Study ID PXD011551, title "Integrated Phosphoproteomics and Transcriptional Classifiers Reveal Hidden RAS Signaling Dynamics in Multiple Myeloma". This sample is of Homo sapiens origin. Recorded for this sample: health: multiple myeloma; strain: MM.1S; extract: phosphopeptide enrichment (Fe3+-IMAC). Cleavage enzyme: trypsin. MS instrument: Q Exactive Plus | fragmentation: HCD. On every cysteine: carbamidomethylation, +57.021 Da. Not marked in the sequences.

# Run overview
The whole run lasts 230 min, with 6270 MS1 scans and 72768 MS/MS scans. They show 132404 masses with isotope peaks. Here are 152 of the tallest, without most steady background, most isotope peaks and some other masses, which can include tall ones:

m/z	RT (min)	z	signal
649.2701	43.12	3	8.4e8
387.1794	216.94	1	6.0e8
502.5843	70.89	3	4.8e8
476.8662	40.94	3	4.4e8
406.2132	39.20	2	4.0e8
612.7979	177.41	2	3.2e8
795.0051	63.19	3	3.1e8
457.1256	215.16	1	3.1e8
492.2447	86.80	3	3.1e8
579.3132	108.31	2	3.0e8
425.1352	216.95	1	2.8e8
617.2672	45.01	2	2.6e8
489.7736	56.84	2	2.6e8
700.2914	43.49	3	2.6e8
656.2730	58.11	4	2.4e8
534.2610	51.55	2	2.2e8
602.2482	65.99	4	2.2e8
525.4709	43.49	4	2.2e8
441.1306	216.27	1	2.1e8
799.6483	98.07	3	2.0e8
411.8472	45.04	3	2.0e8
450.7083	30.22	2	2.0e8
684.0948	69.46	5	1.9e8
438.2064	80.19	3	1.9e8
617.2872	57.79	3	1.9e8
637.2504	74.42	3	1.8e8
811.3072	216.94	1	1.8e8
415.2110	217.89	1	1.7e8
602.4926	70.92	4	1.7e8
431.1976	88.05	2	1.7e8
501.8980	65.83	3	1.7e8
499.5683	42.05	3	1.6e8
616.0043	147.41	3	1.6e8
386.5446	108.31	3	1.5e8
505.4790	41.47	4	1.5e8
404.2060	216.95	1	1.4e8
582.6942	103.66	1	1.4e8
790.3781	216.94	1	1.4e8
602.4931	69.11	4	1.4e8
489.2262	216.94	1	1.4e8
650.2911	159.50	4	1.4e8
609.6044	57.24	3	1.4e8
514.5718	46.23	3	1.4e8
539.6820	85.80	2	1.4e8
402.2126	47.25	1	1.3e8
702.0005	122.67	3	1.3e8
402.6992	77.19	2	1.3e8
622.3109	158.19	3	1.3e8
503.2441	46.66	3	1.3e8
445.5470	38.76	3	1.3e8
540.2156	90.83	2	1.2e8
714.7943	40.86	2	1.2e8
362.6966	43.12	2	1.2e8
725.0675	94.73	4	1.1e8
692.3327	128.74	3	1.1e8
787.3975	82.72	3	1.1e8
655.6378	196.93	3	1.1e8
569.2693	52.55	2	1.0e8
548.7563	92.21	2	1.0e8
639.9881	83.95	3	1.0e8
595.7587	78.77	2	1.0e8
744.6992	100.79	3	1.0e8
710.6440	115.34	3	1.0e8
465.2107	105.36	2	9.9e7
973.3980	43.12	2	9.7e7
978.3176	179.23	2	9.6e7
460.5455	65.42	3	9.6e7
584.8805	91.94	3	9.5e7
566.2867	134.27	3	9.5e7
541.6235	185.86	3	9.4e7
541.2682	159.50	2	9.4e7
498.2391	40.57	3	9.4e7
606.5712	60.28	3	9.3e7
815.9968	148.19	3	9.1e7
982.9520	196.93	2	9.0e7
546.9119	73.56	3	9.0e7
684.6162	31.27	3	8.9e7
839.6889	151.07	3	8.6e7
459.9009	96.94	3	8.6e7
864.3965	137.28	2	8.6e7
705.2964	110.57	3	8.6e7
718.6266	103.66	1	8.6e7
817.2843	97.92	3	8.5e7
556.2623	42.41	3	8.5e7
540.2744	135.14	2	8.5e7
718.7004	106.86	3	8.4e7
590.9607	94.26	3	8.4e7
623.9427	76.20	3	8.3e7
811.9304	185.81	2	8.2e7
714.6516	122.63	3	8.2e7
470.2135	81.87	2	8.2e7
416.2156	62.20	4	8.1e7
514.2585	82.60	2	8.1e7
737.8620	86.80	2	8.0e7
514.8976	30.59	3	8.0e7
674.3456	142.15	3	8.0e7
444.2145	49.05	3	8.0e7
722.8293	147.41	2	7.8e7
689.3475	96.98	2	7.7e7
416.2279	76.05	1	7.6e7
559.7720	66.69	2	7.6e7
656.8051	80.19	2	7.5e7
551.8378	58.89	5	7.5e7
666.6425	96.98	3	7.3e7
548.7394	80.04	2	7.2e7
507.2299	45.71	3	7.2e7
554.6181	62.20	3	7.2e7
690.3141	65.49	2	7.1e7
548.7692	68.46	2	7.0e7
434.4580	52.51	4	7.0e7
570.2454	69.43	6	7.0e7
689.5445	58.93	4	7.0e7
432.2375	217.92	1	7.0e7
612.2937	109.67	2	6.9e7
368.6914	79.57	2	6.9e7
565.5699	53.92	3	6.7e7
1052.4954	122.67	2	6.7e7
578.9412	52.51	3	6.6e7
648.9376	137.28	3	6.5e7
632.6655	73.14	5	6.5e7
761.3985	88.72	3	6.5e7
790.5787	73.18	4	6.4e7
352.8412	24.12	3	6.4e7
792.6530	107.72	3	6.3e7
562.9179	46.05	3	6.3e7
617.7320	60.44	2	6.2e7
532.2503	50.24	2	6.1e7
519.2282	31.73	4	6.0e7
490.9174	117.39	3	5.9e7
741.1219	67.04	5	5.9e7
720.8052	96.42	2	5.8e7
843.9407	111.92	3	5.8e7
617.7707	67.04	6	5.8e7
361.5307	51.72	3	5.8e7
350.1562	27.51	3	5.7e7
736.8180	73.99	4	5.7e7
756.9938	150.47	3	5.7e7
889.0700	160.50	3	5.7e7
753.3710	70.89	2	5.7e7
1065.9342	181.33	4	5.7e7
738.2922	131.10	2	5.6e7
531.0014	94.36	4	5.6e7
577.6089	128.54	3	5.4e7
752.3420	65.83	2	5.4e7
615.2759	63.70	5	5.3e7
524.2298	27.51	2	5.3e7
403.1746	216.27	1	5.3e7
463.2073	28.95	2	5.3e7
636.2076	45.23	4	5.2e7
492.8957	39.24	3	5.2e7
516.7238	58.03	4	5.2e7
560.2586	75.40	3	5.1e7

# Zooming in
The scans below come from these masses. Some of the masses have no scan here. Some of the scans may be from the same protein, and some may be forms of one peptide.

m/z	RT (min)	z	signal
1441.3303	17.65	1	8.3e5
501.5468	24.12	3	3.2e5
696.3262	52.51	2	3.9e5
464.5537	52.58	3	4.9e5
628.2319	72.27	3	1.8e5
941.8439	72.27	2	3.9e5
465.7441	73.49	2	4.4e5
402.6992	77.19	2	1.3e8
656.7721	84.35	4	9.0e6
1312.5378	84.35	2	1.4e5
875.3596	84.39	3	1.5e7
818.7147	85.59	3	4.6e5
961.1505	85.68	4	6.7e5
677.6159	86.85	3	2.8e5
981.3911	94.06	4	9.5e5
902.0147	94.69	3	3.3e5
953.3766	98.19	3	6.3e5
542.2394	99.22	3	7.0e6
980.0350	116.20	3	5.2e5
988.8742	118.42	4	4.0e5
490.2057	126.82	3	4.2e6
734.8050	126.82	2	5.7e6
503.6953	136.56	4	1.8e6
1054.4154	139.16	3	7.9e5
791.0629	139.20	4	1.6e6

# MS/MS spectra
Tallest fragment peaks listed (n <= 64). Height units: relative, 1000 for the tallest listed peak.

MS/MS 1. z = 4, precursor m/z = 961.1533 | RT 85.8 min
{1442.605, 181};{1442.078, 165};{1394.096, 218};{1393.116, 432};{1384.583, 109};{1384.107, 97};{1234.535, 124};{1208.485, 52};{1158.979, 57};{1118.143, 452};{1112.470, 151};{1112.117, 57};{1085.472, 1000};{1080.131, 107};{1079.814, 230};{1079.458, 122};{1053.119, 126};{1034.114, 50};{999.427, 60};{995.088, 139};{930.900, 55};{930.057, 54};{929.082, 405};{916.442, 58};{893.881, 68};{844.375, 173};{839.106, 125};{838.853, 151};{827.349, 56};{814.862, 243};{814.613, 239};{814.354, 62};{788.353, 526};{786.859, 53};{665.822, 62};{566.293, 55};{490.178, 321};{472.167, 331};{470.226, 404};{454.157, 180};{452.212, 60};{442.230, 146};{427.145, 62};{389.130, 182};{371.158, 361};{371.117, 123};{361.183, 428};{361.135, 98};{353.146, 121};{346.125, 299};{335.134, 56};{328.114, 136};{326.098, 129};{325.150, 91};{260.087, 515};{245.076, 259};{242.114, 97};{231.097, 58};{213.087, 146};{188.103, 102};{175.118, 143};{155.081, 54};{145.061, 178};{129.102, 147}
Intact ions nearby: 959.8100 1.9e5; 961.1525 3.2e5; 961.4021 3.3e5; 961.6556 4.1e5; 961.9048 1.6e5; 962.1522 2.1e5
Possible identities:
1. SGDETPGSEVPGDKAAEEQGDDQDS[Phospho]EKSKPAGSDGER [likely, 70%]
2. SGDETPGSEVPGDKAAEEQGDDQDSEKS[Phospho]KPAGSDGER [unlikely, 15%]
Positional isomers that this scan does not fully resolve.
Source protein: Heterogeneous nuclear ribonucleoprotein U-like protein 2 (HNRNPUL2, Q1KMD3)
Ions assigned for the first candidate: [(145.061, "b2"), (175.118, "y1"), (242.114, "internal PGS"), (260.087, "b3"), (328.114, "internal DET-H2O"), (346.125, "internal DET"), (361.135, "a4"), (361.183, "y3"), (371.117, "b4-H2O"), (371.158, "internal PGSE"), (389.130, "b4"), (470.226, "internal PGSEV"), (472.167, "b5-H2O"), (490.178, "b5"), (566.293, "y11²⁺"), (786.859, "y15-H3PO4²⁺"), (788.353, "y8"), (814.354, "b17²⁺"), (827.349, "y15-NH3²⁺"), (844.375, "y16-H3PO4²⁺"), (916.442, "y9"), (1118.143, "y32³⁺"), (1393.116, "y27-H3PO4²⁺")]

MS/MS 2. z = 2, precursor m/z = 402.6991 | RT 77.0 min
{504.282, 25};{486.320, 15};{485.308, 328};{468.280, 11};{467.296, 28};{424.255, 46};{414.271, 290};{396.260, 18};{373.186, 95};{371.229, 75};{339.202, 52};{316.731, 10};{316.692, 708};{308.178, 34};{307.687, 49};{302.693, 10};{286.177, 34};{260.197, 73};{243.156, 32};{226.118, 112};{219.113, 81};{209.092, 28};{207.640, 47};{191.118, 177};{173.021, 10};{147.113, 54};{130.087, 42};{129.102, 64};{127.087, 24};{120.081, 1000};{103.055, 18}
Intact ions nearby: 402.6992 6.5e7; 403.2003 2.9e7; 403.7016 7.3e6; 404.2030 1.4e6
Possible identities: unidentified

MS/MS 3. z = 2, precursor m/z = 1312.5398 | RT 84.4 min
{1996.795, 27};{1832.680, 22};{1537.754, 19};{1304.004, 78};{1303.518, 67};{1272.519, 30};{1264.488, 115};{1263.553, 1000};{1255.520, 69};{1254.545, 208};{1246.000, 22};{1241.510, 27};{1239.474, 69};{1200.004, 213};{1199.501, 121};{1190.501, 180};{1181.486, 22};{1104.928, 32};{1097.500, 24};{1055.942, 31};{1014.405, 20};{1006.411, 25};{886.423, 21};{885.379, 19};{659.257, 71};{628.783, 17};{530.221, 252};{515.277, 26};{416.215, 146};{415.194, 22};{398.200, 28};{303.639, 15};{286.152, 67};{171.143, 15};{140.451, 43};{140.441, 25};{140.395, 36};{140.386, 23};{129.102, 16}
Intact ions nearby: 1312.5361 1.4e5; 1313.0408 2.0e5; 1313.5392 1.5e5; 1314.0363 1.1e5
Possible identities:
1. REEDEPEERSGDET[Phospho]PGSEVPGDK [possible, 45%]
2. REEDEPEERSGDETPGS[Phospho]EVPGDK [unlikely, 30%]
3. REEDEPEERS[Phospho]GDETPGSEVPGDK [unlikely, 15%]
Positional isomers that this scan does not fully resolve.
Source protein: Heterogeneous nuclear ribonucleoprotein U-like protein 2 (HNRNPUL2, Q1KMD3)
Ions assigned for the first candidate: [(129.102, "y1-H2O"), (286.152, "b2"), (398.200, "y4-H2O"), (415.194, "b3"), (416.215, "y4"), (515.277, "y5"), (530.221, "b4"), (659.257, "b5"), (1006.411, "b18-H3PO4²⁺"), (1014.405, "b8"), (1055.942, "b19-H3PO4²⁺"), (1097.500, "y11-H3PO4"), (1104.928, "b19²⁺"), (1190.501, "b22-H3PO4²⁺"), (1239.474, "b22²⁺"), (1263.553, "precursor-H3PO4²⁺"), (1303.518, "precursor-H2O²⁺"), (1304.004, "precursor-NH3²⁺")]

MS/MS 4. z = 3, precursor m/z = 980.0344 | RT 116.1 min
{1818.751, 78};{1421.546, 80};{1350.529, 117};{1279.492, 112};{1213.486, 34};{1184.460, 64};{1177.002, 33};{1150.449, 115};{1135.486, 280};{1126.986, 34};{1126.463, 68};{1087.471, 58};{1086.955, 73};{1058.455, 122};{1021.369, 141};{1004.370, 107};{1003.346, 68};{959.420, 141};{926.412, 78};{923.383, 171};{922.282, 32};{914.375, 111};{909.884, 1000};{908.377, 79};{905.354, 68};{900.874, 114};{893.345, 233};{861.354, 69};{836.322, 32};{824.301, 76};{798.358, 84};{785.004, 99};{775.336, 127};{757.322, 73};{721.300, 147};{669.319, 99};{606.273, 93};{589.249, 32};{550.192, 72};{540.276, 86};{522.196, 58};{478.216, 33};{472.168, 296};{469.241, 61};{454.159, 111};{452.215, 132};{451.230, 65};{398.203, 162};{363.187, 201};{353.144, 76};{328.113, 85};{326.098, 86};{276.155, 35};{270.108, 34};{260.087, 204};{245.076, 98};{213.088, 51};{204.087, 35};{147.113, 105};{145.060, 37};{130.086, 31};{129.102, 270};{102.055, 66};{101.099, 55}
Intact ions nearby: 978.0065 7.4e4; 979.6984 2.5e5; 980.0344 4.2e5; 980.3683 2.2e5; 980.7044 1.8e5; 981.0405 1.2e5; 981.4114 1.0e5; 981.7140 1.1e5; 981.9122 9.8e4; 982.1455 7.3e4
Possible identities:
1. SGDET[Phospho]PGS[Phospho]EVPGDKAAEEQGDDQDSEK via the M+1 peak [confident, 98%]
Source protein: Heterogeneous nuclear ribonucleoprotein U-like protein 2 (HNRNPUL2, Q1KMD3)
Ions assigned: [(102.055, "imm. E"), (129.102, "y1-H2O"), (130.086, "y1-NH3"), (145.060, "b2"), (147.113, "y1"), (245.076, "internal DE"), (260.087, "b3"), (270.108, "internal PGD"), (276.155, "y2"), (363.187, "y3"), (398.203, "internal PGDK"), (469.241, "internal PGDKA"), (472.168, "b5-H3PO4"), (478.216, "y4"), (540.276, "internal PGDKAA"), (550.192, "internal PGS[Phospho]EV"), (589.249, "y5-NH3"), (606.273, "y5"), (721.300, "y6"), (775.336, "y14²⁺"), (836.322, "y7"), (861.354, "y16²⁺"), (893.345, "y8"), (900.874, "y17-H2O²⁺"), (909.884, "y17²⁺"), (922.282, "b9-H3PO4"), (959.420, "y18²⁺"), (1004.370, "y9-NH3"), (1058.455, "y20-H3PO4²⁺"), (1086.955, "y21-H3PO4²⁺"), (1135.486, "y22-H3PO4²⁺"), (1150.449, "y10"), (1279.492, "y11"), (1350.529, "y12"), (1818.751, "y17")]

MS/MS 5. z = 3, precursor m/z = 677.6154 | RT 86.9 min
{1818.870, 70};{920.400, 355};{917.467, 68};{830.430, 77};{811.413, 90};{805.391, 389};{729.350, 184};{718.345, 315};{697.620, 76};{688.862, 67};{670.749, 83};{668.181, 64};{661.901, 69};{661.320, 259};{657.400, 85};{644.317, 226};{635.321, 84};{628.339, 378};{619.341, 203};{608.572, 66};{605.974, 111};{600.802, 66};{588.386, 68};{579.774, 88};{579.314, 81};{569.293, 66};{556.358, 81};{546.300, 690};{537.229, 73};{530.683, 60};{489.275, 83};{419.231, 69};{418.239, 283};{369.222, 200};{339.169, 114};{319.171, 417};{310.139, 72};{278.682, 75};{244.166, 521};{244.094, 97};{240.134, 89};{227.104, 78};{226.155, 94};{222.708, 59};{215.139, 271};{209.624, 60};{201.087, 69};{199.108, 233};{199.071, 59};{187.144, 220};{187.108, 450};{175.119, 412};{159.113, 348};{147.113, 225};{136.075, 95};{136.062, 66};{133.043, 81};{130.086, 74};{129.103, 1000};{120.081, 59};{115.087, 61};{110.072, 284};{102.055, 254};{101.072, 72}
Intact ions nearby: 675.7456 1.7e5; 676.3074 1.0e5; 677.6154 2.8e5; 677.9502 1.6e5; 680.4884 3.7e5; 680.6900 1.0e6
Possible identities:
1. SVST[Phospho]PSEAGSQDSGDGAVGSR [possible, 50%]
2. SVSTPS[Phospho]EAGSQDSGDGAVGSR [unlikely, 20%]
3. SVS[Phospho]TPSEAGSQDSGDGAVGSR [unlikely, 15%]
4. SVSTPSEAGS[Phospho]QDSGDGAVGSR [unlikely, 10%]
Positional isomers that this scan does not fully resolve.
Source protein: Isoform 2B of Cytoplasmic dynein 1 intermediate chain 2 (DYNC1I2, Q13409-2) (or a close relative)
Ions assigned for the first candidate: [(101.072, "imm. Q"), (102.055, "imm. E"), (159.113, "a2"), (175.119, "y1"), (187.108, "b2"), (209.624, "y4²⁺"), (244.094, "internal DGA"), (319.171, "y3"), (418.239, "y4"), (489.275, "y5"), (546.300, "y6"), (661.320, "y7"), (718.345, "y8"), (805.391, "y9"), (920.400, "y10")]

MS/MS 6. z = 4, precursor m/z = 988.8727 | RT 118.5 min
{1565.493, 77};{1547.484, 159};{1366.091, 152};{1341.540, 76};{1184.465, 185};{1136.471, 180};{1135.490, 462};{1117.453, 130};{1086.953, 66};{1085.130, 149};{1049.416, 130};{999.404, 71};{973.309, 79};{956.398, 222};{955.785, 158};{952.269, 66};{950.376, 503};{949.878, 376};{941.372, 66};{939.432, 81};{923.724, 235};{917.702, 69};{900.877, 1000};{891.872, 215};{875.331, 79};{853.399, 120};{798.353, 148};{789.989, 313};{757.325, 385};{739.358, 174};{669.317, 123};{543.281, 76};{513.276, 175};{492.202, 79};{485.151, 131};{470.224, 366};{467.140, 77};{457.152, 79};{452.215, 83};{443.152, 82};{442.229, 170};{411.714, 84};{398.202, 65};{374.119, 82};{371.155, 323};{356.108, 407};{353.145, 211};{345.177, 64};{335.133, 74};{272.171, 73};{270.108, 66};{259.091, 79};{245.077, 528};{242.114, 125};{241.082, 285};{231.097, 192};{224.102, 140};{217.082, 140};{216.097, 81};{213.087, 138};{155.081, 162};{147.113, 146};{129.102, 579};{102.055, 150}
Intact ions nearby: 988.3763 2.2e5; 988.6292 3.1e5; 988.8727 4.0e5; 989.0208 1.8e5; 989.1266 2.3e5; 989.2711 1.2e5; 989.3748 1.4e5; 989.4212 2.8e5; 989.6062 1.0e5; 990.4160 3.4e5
Possible identities:
1. EEDEPEERSGDET[Phospho]PGSEVPGDKAAEEQGDDQDS[Phospho]EK via the M+2 peak [possible, 50%]
2. EEDEPEERS[Phospho]GDETPGSEVPGDKAAEEQGDDQDS[Phospho]EK via the M+2 peak [possible, 40%]
Positional isomers that this scan does not fully resolve.
Source protein: Heterogeneous nuclear ribonucleoprotein U-like protein 2 (HNRNPUL2, Q1KMD3)
Ions assigned for the first candidate: [(102.055, "a1"), (129.102, "y1-H2O"), (147.113, "y1"), (224.102, "internal PGS-H2O"), (231.097, "a2"), (241.082, "b2-H2O"), (242.114, "internal PGS"), (259.091, "b2"), (270.108, "internal PGD"), (345.177, "y3-H3PO4"), (356.108, "b3-H2O"), (371.155, "internal PGSE"), (374.119, "b3"), (398.202, "internal PGDK"), (443.152, "y3"), (470.224, "internal PGSEV"), (485.151, "b4-H2O"), (789.989, "y22³⁺"), (875.331, "y8-H3PO4"), (900.877, "y17-H3PO4²⁺"), (941.372, "y17-NH3²⁺"), (949.878, "y17²⁺"), (950.376, "y17²⁺ isotope"), (973.309, "y8"), (999.404, "y18²⁺"), (1086.953, "y21-H3PO4²⁺"), (1135.490, "y22-H3PO4²⁺"), (1184.465, "y22²⁺")]

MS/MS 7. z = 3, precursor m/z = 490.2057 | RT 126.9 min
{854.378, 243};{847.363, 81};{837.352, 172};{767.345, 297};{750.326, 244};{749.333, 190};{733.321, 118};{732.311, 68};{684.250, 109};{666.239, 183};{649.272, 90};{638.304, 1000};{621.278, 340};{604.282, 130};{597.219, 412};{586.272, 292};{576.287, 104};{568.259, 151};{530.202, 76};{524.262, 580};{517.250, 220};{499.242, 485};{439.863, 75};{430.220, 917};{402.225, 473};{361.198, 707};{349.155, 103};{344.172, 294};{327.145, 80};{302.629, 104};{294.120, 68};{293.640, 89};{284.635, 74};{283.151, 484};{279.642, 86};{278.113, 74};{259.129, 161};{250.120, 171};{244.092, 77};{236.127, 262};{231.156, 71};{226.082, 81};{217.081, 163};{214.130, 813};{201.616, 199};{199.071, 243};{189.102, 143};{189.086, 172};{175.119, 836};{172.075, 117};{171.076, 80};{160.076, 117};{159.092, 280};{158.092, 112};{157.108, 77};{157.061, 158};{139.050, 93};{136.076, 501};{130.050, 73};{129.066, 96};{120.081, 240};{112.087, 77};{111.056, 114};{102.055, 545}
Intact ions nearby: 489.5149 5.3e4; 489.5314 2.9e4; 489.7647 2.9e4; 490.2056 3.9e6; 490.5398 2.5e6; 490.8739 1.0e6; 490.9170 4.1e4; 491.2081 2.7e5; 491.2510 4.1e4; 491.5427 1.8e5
Possible identities:
1. RGS[Phospho]FSSENYWR [confident, 99%]
Source protein: RNA demethylase ALKBH5 (ALKBH5, Q6P6C2)
Ions assigned: [(102.055, "imm. E"), (112.087, "imm. R-NH3"), (120.081, "imm. F"), (136.076, "imm. Y"), (157.108, "y1-H2O"), (158.092, "y1-NH3"), (159.092, "imm. W"), (175.119, "y1"), (189.086, "internal SE-CO"), (199.071, "internal SE-H2O"), (214.130, "b2"), (217.081, "internal SE"), (226.082, "internal EN-H2O"), (244.092, "internal EN"), (250.120, "internal NY-CO"), (259.129, "b5-H3PO4²⁺"), (278.113, "internal NY"), (283.151, "b3-H3PO4"), (344.172, "y2-NH3"), (361.198, "y2"), (430.220, "b4-H3PO4"), (517.250, "b5-H3PO4"), (524.262, "y3"), (597.219, "b5-H2O"), (604.282, "b6-H3PO4"), (621.278, "y4-NH3"), (638.304, "y4"), (684.250, "b6-H2O"), (733.321, "b7-H3PO4"), (749.333, "y5-H2O"), (750.326, "y5-NH3"), (767.345, "y5"), (837.352, "y6-NH3"), (847.363, "b8-H3PO4"), (854.378, "y6")]

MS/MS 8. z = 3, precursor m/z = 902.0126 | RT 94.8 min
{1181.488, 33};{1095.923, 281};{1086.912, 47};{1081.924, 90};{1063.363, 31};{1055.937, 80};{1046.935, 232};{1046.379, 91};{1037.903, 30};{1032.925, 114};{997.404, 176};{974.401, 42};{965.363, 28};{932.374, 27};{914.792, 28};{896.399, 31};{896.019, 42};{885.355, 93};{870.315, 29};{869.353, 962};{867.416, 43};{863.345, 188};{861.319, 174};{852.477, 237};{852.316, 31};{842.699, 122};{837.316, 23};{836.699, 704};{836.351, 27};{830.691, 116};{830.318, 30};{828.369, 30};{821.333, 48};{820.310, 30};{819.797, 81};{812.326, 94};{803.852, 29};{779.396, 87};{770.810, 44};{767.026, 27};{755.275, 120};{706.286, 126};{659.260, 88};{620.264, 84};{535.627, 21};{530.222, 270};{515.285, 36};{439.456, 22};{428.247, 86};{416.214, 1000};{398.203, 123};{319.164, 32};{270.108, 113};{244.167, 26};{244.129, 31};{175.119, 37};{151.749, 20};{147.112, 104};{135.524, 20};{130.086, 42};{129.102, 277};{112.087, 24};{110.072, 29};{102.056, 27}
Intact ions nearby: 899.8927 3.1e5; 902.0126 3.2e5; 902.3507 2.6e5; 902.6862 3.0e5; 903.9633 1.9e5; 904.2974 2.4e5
Possible identities:
1. REEDEPEERS[Phospho]GDETPGS[Phospho]EVPGDK [probable, 90%]
2. REEDEPEERS[Phospho]GDET[Phospho]PGSEVPGDK [unlikely, 10%]
Positional isomers that this scan does not fully resolve.
Source protein: Heterogeneous nuclear ribonucleoprotein U-like protein 2 (HNRNPUL2, Q1KMD3)
Ions assigned for the first candidate: [(102.056, "imm. E"), (112.087, "imm. R-NH3"), (129.102, "y1-H2O"), (130.086, "y1-NH3"), (147.112, "y1"), (244.129, "y2-H2O"), (270.108, "internal PGD"), (319.164, "y3"), (398.203, "y4-H2O"), (416.214, "y4"), (515.285, "y5"), (530.222, "b4"), (620.264, "b10-H3PO4²⁺"), (659.260, "b5"), (706.286, "b12-H3PO4²⁺"), (755.275, "b12²⁺"), (770.810, "b13-H3PO4²⁺"), (819.797, "b13²⁺"), (821.333, "b14-H3PO4²⁺"), (837.316, "y15-NH3²⁺"), (861.319, "b14-H2O²⁺"), (867.416, "y9-H3PO4"), (869.353, "precursor-H3PO4³⁺"), (870.315, "b14²⁺"), (885.355, "b7"), (896.019, "precursor-H2O³⁺"), (974.401, "y18-H3PO4²⁺"), (1046.379, "b18-H3PO4²⁺"), (1095.923, "b19-H3PO4²⁺")]

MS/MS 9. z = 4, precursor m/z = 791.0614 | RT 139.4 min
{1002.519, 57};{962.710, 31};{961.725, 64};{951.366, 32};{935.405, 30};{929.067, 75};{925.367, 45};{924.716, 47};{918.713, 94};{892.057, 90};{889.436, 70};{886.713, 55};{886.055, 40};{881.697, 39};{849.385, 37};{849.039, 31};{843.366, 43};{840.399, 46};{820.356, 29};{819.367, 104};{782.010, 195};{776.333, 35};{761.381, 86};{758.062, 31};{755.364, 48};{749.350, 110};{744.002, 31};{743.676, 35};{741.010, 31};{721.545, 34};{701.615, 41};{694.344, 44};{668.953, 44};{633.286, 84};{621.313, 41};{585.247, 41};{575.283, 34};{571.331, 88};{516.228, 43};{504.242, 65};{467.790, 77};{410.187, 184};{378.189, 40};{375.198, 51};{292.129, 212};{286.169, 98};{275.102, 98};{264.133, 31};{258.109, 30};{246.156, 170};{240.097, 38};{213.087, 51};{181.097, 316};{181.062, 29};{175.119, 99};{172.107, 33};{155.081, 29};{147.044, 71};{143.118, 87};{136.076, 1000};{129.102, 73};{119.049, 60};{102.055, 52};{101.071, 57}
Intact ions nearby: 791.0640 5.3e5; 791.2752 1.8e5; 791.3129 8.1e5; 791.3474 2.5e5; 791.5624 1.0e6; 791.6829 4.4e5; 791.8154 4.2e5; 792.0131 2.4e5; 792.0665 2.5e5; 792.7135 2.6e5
Possible identities:
1. YQEDS[Phospho]DPERS[Phospho]DYEEQQLQKEEEAR [probable, 95%]
Source protein: RNA demethylase ALKBH5 (ALKBH5, Q6P6C2)
Ions assigned: [(101.071, "imm. Q"), (102.055, "imm. E"), (136.076, "imm. Y"), (175.119, "y1"), (213.087, "internal DP"), (240.097, "internal QE-H2O"), (246.156, "y2"), (258.109, "internal QE"), (264.133, "a2"), (275.102, "b2-NH3"), (292.129, "b2"), (375.198, "y3"), (504.242, "y4"), (516.228, "internal KEEE"), (621.313, "y10-NH3²⁺"), (633.286, "y5"), (694.344, "y11²⁺"), (761.381, "y6"), (782.010, "y18³⁺"), (820.356, "y19³⁺"), (840.399, "y13²⁺"), (889.436, "y7"), (1002.519, "y8")]

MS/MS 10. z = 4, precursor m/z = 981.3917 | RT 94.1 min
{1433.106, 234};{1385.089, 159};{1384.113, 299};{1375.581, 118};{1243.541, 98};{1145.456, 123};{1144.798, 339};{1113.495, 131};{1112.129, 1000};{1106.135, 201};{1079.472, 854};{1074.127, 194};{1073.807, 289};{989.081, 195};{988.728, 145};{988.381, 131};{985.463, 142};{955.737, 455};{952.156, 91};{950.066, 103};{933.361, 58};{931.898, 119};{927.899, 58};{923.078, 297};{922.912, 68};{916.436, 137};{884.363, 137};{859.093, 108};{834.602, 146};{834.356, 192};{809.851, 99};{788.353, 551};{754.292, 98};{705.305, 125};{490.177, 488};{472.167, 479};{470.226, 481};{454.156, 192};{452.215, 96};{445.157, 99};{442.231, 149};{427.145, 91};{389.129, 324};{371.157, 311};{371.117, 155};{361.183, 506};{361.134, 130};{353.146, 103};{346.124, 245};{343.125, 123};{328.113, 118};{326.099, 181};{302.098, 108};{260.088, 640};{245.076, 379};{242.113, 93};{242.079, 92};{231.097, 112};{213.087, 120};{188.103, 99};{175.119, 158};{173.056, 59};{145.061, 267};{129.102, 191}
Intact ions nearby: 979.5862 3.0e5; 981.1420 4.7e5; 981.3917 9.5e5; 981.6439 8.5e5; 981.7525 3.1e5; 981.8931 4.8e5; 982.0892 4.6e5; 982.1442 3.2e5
Possible identities:
1. SGDETPGSEVPGDKAAEEQGDDQDS[Phospho]EKS[Phospho]KPAGSDGER via the M+1 peak [probable, 85%]
Source protein: Heterogeneous nuclear ribonucleoprotein U-like protein 2 (HNRNPUL2, Q1KMD3)
Ions assigned: [(145.061, "b2"), (175.119, "y1"), (242.079, "b3-H2O"), (242.113, "internal PGS"), (260.088, "b3"), (302.098, "internal GDE"), (328.113, "internal DET-H2O"), (346.124, "internal DET"), (361.134, "a4"), (361.183, "y3"), (371.117, "b4-H2O"), (371.157, "internal PGSE"), (389.129, "b4"), (470.226, "internal PGSEV"), (472.167, "b5-H2O"), (490.177, "b5"), (754.292, "y13²⁺"), (788.353, "y8"), (884.363, "y16-H3PO4²⁺"), (985.463, "y10-H3PO4"), (988.381, "y27³⁺"), (1144.798, "y32³⁺"), (1433.106, "y27-H3PO4²⁺")]

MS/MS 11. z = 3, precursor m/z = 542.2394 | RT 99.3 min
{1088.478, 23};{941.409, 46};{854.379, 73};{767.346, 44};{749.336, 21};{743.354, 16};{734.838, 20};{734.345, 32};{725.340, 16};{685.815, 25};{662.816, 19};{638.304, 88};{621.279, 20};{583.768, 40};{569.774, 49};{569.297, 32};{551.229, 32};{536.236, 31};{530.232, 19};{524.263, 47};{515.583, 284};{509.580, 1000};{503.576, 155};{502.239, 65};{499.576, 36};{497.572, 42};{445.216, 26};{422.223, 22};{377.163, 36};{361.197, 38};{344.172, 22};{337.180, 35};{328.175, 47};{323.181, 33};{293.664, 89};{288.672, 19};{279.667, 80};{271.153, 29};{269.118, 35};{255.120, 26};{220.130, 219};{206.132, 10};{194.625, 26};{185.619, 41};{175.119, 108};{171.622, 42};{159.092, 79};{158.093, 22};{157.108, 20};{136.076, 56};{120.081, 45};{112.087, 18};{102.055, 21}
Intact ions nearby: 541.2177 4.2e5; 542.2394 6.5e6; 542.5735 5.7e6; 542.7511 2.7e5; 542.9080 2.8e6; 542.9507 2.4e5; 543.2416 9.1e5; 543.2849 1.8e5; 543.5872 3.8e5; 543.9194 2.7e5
Against scan 7, this peptide measures about 156.10 Da heavier. Shared peaks include that scan's y1, y2, y3, y4, y5 and y6.
Possible identities:
1. RRGS[Phospho]FSSENYWR [confident, 99%]
Source protein: RNA demethylase ALKBH5 (ALKBH5, Q6P6C2)
Ions assigned: [(102.055, "imm. E"), (112.087, "imm. R-NH3"), (120.081, "imm. F"), (136.076, "imm. Y"), (157.108, "b2²⁺"), (158.093, "y1-NH3"), (159.092, "imm. W"), (175.119, "y1"), (185.619, "b3²⁺"), (220.130, "b4-H3PO4²⁺"), (269.118, "b4²⁺"), (293.664, "b5-H3PO4²⁺"), (337.180, "b6-H3PO4²⁺"), (344.172, "y2-NH3"), (361.197, "y2"), (377.163, "b6-H2O²⁺"), (445.216, "b8-H3PO4²⁺"), (502.239, "b9-H3PO4²⁺"), (509.580, "precursor-H3PO4³⁺"), (524.263, "y3"), (536.236, "precursor-H2O³⁺"), (551.229, "b9²⁺"), (583.768, "b10-H3PO4²⁺"), (621.279, "y4-NH3"), (638.304, "y4"), (685.815, "y11-H3PO4²⁺"), (749.336, "y5-H2O"), (767.346, "y5"), (854.379, "y6"), (941.409, "y7"), (1088.478, "y8")]

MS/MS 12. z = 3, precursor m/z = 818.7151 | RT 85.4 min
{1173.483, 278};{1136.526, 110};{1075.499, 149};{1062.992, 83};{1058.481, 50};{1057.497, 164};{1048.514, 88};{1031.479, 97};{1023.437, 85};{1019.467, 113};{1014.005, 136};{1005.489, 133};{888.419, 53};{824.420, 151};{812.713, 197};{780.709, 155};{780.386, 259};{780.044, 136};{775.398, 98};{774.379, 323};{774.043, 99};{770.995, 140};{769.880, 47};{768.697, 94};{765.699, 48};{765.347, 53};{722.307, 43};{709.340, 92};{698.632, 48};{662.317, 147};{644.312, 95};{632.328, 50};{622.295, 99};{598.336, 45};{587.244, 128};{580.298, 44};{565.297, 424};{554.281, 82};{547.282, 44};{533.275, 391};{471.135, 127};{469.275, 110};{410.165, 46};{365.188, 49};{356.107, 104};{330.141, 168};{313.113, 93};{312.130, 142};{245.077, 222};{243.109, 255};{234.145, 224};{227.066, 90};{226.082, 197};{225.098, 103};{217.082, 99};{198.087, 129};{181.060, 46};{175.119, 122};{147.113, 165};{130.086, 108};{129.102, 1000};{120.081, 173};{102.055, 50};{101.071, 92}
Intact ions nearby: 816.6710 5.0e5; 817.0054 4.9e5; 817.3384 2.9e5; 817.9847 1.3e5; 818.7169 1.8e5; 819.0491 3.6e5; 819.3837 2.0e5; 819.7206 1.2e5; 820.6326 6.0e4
Possible identities:
1. QNSPAGNKENIKPNETS[Phospho]PSFSK [likely, 75%]
2. QNSPAGNKENIKPNET[Phospho]SPSFSK [unlikely, 10%]
Positional isomers that this scan does not fully resolve.
Source protein: Ataxin-2 (ATXN2, Q99700)
Ions assigned for the first candidate: [(101.071, "a1"), (102.055, "imm. E"), (120.081, "imm. F"), (129.102, "y1-H2O"), (130.086, "y1-NH3"), (147.113, "y1"), (225.098, "b2-H2O"), (226.082, "b2-NH3"), (234.145, "y2"), (243.109, "b2"), (312.130, "b3-H2O"), (313.113, "b3-NH3"), (330.141, "b3"), (410.165, "b4-NH3"), (547.282, "y5-H2O"), (565.297, "y5"), (587.244, "y10²⁺"), (632.328, "b12-H2O²⁺"), (780.386, "y14-H3PO4²⁺"), (812.713, "precursor-H2O³⁺"), (1014.005, "y19-H3PO4²⁺"), (1023.437, "b10-NH3"), (1062.992, "y19²⁺"), (1075.499, "y10-H3PO4"), (1136.526, "b11-NH3"), (1173.483, "y10")]

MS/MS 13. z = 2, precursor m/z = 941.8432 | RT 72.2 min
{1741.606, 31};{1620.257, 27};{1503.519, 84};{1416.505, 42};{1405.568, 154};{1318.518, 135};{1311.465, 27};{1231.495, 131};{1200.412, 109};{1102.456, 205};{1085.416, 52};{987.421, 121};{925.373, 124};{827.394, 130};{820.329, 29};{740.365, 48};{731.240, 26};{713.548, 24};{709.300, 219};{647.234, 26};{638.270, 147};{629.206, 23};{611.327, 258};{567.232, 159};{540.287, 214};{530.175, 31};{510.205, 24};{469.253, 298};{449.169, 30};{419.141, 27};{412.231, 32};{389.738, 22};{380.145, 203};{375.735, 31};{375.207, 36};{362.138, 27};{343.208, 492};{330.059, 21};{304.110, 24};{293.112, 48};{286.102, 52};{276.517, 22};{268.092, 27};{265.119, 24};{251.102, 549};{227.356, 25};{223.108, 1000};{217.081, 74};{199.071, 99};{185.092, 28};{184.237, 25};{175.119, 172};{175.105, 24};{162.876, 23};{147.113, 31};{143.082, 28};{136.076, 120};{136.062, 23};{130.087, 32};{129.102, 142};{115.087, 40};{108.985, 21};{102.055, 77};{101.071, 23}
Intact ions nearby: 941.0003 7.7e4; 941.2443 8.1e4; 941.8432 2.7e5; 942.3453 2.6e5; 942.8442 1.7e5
Possible identities:
1. SYESSEDCSEAAGS[Phospho]PAR [confident, 99%]
Source protein: RNA demethylase ALKBH5 (ALKBH5, Q6P6C2)
Ions assigned: [(102.055, "imm. E"), (115.087, "internal AA-CO"), (136.076, "imm. Y"), (143.082, "internal AA"), (175.119, "y1"), (199.071, "internal ES-H2O"), (217.081, "internal ES"), (223.108, "a2"), (251.102, "b2"), (265.119, "internal YE-CO"), (293.112, "internal YE"), (343.208, "y3"), (362.138, "b3-H2O"), (380.145, "b3"), (412.231, "y4-H3PO4"), (419.141, "internal SSED"), (449.169, "b4-H2O"), (469.253, "y5-H3PO4"), (510.205, "y4"), (540.287, "y6-H3PO4"), (567.232, "y5"), (611.327, "y7-H3PO4"), (638.270, "y6"), (709.300, "y7"), (740.365, "y8-H3PO4"), (820.329, "y8-H2O"), (827.394, "y9-H3PO4"), (925.373, "y9"), (987.421, "y10-H3PO4"), (1085.416, "y10"), (1102.456, "y11-H3PO4"), (1200.412, "y11"), (1231.495, "y12-H3PO4"), (1311.465, "y12-H2O"), (1318.518, "y13-H3PO4"), (1405.568, "y14-H3PO4"), (1416.505, "y13"), (1503.519, "y14")]

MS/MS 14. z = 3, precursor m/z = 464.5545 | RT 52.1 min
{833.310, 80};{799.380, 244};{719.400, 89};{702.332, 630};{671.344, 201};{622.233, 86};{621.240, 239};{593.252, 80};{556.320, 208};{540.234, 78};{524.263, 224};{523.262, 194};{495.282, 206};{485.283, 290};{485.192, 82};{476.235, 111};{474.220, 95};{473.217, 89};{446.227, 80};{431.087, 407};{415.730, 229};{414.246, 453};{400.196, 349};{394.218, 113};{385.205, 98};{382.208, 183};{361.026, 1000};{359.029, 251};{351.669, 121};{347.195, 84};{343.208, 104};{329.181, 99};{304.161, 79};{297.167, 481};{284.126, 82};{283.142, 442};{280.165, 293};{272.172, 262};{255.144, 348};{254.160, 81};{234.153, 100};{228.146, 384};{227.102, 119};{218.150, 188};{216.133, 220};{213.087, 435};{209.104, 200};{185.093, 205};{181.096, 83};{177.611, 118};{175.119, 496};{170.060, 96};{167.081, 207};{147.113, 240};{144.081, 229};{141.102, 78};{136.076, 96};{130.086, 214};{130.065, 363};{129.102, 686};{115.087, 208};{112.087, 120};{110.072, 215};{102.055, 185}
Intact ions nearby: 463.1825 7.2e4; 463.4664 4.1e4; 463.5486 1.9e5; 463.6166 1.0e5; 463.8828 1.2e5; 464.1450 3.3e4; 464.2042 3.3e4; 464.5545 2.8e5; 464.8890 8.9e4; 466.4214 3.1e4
Possible identities:
1. SKS[Phospho]PLPPEEEAK [confident, 98%]
Source protein: Heterogeneous nuclear ribonucleoprotein U-like protein 2 (HNRNPUL2, Q1KMD3)
Ions assigned: [(102.055, "imm. E"), (129.102, "y1-H2O"), (130.086, "y1-NH3"), (147.113, "y1"), (216.133, "b2"), (218.150, "y2"), (329.181, "y3-H2O"), (347.195, "y3"), (351.669, "y6²⁺"), (382.208, "b4-H3PO4"), (400.196, "y7²⁺"), (476.235, "y4"), (702.332, "y6"), (799.380, "y7")]

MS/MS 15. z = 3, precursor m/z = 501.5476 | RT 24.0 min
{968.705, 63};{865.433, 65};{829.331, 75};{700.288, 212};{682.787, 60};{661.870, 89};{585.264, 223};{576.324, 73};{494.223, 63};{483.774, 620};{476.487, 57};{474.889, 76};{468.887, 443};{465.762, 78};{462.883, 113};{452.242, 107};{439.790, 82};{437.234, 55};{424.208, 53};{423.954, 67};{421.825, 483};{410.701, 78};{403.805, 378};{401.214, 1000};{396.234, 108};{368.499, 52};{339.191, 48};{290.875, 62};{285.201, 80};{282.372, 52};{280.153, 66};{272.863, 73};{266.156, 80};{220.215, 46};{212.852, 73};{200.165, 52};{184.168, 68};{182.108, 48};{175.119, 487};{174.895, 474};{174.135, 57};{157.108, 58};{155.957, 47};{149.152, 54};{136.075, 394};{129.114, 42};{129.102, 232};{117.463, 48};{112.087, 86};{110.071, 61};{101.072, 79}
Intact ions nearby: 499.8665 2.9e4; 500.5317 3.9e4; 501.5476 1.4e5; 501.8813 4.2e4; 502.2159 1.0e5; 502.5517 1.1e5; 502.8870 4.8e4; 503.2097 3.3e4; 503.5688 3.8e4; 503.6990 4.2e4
Possible identities:
1. RKYQEDS[Phospho]DPER [confident, 99%]
Source protein: RNA demethylase ALKBH5 (ALKBH5, Q6P6C2)
Ions assigned: [(101.072, "imm. Q"), (112.087, "imm. R-NH3"), (129.114, "a1"), (136.075, "imm. Y"), (157.108, "y1-H2O"), (175.119, "y1"), (280.153, "b4-NH3²⁺"), (285.201, "b2"), (401.214, "y3"), (410.701, "b6²⁺"), (468.887, "precursor-H3PO4³⁺"), (576.324, "b4"), (585.264, "y5-H3PO4"), (700.288, "y6-H3PO4"), (829.331, "y7-H3PO4")]

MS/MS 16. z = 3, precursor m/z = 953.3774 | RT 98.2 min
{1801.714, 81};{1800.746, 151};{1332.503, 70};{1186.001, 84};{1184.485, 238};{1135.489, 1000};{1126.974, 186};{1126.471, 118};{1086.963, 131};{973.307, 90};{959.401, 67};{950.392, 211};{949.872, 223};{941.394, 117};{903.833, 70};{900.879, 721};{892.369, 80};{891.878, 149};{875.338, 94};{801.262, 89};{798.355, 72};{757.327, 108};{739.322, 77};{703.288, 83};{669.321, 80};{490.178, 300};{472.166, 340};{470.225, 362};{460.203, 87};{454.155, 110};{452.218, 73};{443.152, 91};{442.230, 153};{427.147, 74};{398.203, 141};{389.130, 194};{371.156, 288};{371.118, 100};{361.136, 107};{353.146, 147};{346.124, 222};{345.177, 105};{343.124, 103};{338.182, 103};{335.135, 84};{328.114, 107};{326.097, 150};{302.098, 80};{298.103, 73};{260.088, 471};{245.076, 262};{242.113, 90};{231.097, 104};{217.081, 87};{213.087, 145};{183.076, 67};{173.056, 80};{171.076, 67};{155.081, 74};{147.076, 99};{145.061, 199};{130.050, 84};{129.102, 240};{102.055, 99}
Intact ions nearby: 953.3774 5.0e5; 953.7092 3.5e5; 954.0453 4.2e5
Possible identities:
1. SGDETPGSEVPGDKAAEEQGDDQDS[Phospho]EK via the M+1 peak [probable, 90%]
Source protein: Heterogeneous nuclear ribonucleoprotein U-like protein 2 (HNRNPUL2, Q1KMD3)
Ions assigned: [(102.055, "imm. E"), (129.102, "y1-H2O"), (145.061, "b2"), (155.081, "internal PG"), (173.056, "internal GD"), (213.087, "internal ET-H2O"), (217.081, "internal SE"), (231.097, "internal ET"), (242.113, "internal PGS"), (245.076, "internal DE"), (260.088, "b3"), (302.098, "internal GDE"), (328.114, "internal DET-H2O"), (345.177, "y3-H3PO4"), (346.124, "internal DET"), (361.136, "a4"), (371.118, "b4-H2O"), (371.156, "internal PGSE"), (389.130, "b4"), (398.203, "internal PGDK"), (443.152, "y3"), (460.203, "y4-H3PO4"), (470.225, "internal PGSEV"), (472.166, "b5-H2O"), (490.178, "b5"), (703.288, "y6-H3PO4"), (801.262, "y6"), (875.338, "y8-H3PO4"), (900.879, "y17-H3PO4²⁺"), (941.394, "b10-H2O"), (949.872, "y17²⁺"), (959.401, "b10"), (973.307, "y8"), (1086.963, "y21-H3PO4²⁺"), (1135.489, "y22-H3PO4²⁺"), (1184.485, "y22²⁺"), (1186.001, "y23-H3PO4²⁺"), (1332.503, "y12-H3PO4"), (1800.746, "y17-H3PO4")]

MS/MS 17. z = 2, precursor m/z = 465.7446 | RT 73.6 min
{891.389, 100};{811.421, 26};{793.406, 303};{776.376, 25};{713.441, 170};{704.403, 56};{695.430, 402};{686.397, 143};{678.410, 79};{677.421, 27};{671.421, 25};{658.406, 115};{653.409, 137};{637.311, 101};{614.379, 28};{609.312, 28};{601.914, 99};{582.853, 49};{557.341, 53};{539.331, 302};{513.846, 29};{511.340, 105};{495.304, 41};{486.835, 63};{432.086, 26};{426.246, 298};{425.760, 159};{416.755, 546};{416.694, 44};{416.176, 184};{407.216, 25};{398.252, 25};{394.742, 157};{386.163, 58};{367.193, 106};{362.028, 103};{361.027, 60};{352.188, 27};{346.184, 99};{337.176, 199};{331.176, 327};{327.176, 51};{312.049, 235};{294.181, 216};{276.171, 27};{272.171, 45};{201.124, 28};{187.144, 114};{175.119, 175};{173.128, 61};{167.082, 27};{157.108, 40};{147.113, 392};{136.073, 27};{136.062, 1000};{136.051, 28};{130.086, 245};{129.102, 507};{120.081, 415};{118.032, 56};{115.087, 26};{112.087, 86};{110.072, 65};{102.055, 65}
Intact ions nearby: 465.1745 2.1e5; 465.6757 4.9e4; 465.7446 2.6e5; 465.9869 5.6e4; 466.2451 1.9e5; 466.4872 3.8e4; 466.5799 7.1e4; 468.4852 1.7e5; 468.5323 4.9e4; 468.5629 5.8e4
Possible identities:
1. RTS[Phospho]VLFK [possible, 60%]
2. RT[Phospho]SVLFK [unlikely, 35%]
Positional isomers that this scan does not fully resolve.
Source protein: Bromodomain and PHD finger-containing protein 3 (BRPF3, Q9ULD4)
Ions assigned for the first candidate: [(112.087, "imm. R-NH3"), (120.081, "imm. F"), (129.102, "y1-H2O"), (130.086, "y1-NH3"), (147.113, "y1"), (276.171, "y2-H2O"), (294.181, "y2"), (327.176, "b3-H3PO4"), (337.176, "y5²⁺"), (416.755, "precursor-H3PO4²⁺"), (426.246, "b4-H3PO4"), (539.331, "b5-H3PO4"), (609.312, "a5"), (637.311, "b5"), (686.397, "b6-H3PO4")]

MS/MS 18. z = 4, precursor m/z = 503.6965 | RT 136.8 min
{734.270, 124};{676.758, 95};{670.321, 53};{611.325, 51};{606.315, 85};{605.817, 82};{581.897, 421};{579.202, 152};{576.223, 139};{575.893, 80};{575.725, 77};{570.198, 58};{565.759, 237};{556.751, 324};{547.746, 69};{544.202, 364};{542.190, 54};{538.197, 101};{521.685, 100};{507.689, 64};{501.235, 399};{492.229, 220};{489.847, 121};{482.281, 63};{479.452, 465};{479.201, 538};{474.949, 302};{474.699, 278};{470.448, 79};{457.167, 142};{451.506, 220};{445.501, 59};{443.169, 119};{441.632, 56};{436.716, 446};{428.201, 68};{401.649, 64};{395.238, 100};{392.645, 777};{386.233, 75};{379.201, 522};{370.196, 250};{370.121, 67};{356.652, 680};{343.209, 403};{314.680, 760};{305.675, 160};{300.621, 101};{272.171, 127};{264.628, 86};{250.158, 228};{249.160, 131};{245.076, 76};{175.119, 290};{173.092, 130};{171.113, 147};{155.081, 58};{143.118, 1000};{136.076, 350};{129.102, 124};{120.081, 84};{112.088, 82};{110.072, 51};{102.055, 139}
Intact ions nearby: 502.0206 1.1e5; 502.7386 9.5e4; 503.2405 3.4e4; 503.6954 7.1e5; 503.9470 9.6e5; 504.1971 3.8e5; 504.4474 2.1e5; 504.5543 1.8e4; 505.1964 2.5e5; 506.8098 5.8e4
Possible identities: no confident match

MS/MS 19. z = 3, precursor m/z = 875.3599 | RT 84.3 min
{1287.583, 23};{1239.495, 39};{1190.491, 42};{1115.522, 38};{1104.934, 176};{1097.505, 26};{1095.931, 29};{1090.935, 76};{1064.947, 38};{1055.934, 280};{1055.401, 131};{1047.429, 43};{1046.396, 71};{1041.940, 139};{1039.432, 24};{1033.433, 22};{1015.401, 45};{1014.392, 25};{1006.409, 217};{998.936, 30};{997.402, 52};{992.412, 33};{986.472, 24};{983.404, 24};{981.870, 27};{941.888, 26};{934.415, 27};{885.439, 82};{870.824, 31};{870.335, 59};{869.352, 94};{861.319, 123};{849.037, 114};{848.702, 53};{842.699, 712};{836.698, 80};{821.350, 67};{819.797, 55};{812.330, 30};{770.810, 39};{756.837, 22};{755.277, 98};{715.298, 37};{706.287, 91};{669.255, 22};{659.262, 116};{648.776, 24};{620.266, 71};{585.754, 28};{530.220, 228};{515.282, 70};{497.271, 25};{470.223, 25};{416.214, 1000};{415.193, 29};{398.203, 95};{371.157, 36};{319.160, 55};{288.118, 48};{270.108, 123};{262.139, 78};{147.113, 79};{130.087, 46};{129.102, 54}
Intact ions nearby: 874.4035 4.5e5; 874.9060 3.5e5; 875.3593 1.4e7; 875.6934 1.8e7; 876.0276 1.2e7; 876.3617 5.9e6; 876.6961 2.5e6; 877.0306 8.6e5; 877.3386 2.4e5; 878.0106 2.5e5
Compared with scan 8, this peptide measures about 79.96 Da lighter. Recurring here: scan 8's b4, b5, b12²⁺, b13²⁺, y1, y3, y4 and y5.
Possible identities:
1. REEDEPEERS[Phospho]GDETPGSEVPGDK [confident, 99%]
Source protein: Heterogeneous nuclear ribonucleoprotein U-like protein 2 (HNRNPUL2, Q1KMD3)
Ions assigned: [(129.102, "y1-H2O"), (130.087, "y1-NH3"), (147.113, "y1"), (262.139, "y2"), (270.108, "internal PGD"), (319.160, "y3"), (371.157, "internal PGSE"), (398.203, "y4-H2O"), (415.193, "b3"), (416.214, "y4"), (470.223, "internal PGSEV"), (497.271, "y5-H2O"), (515.282, "y5"), (530.220, "b4"), (585.754, "b9²⁺"), (620.266, "b10-H3PO4²⁺"), (648.776, "b11-H3PO4²⁺"), (659.262, "b5"), (669.255, "b10²⁺"), (706.287, "b12-H3PO4²⁺"), (755.277, "b12²⁺"), (770.810, "b13-H3PO4²⁺"), (819.797, "b13²⁺"), (842.699, "precursor-H3PO4³⁺"), (861.319, "b14-H2O²⁺"), (869.352, "precursor-H2O³⁺"), (885.439, "y9"), (934.415, "y18-H3PO4²⁺"), (941.888, "b17-H3PO4²⁺"), (981.870, "b17-H2O²⁺"), (983.404, "y18²⁺"), (986.472, "y10"), (998.936, "y19-H3PO4²⁺"), (1006.409, "b18-H3PO4²⁺"), (1014.392, "b8"), (1046.396, "b18-H2O²⁺"), (1055.401, "b18²⁺"), (1055.934, "b19-H3PO4²⁺"), (1095.931, "b19-H2O²⁺"), (1097.505, "y11-H2O"), (1104.934, "b19²⁺"), (1115.522, "y11"), (1190.491, "b22-H3PO4²⁺")]

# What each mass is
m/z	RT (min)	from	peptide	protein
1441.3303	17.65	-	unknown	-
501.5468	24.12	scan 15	RKYQEDS[Phospho]DPER	ALKBH5
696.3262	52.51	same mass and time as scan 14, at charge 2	SKS[Phospho]PLPPEEEAK	HNRNPUL2
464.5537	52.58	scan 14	SKS[Phospho]PLPPEEEAK	HNRNPUL2
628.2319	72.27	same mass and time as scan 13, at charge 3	SYESSEDCSEAAGS[Phospho]PAR	ALKBH5
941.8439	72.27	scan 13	SYESSEDCSEAAGS[Phospho]PAR	ALKBH5
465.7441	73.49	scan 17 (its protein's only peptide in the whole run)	RTS[Phospho]VLFK (site uncertain)	BRPF3 (rests on one peptide)
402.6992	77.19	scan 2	unknown	-
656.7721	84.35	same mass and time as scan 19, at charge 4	REEDEPEERS[Phospho]GDETPGSEVPGDK	HNRNPUL2
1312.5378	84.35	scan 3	REEDEPEERSGDET[Phospho]PGSEVPGDK (site uncertain)	HNRNPUL2
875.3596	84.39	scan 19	REEDEPEERS[Phospho]GDETPGSEVPGDK	HNRNPUL2
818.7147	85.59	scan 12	QNSPAGNKENIKPNETS[Phospho]PSFSK (site uncertain)	ATXN2
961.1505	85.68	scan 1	SGDETPGSEVPGDKAAEEQGDDQDS[Phospho]EKSKPAGSDGER (site uncertain)	HNRNPUL2
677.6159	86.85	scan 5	SVST[Phospho]PSEAGSQDSGDGAVGSR (site uncertain)	DYNC1I2 (or a close relative)
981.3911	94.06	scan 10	SGDETPGSEVPGDKAAEEQGDDQDS[Phospho]EKS[Phospho]KPAGSDGER via the M+1 peak	HNRNPUL2
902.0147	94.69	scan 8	REEDEPEERS[Phospho]GDETPGS[Phospho]EVPGDK (site uncertain)	HNRNPUL2
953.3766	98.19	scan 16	SGDETPGSEVPGDKAAEEQGDDQDS[Phospho]EK via the M+1 peak	HNRNPUL2
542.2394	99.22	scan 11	RRGS[Phospho]FSSENYWR	ALKBH5
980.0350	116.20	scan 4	SGDET[Phospho]PGS[Phospho]EVPGDKAAEEQGDDQDSEK via the M+1 peak	HNRNPUL2
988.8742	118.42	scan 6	EEDEPEERSGDET[Phospho]PGSEVPGDKAAEEQGDDQDS[Phospho]EK via the M+2 peak (site uncertain)	HNRNPUL2
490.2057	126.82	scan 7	RGS[Phospho]FSSENYWR	ALKBH5
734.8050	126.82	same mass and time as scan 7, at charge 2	RGS[Phospho]FSSENYWR	ALKBH5
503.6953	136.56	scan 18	unknown	-
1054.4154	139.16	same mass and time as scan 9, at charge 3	YQEDS[Phospho]DPERS[Phospho]DYEEQQLQKEEEAR	ALKBH5
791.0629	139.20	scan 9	YQEDS[Phospho]DPERS[Phospho]DYEEQQLQKEEEAR	ALKBH5

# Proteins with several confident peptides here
- Scans 1, 3, 4, 6, 8, 10, 14, 16 and 19: 5 peptides of Heterogeneous nuclear ribonucleoprotein U-like protein 2 (HNRNPUL2, Q1KMD3). These scans cover residues 152-197 and 226-237 of its 747 residues.
- Scans 7, 9, 11, 13 and 15: 5 peptides of RNA demethylase ALKBH5 (ALKBH5, Q6P6C2). These scans cover residues 58-83, 358-369 and 371-387 of its 394 residues.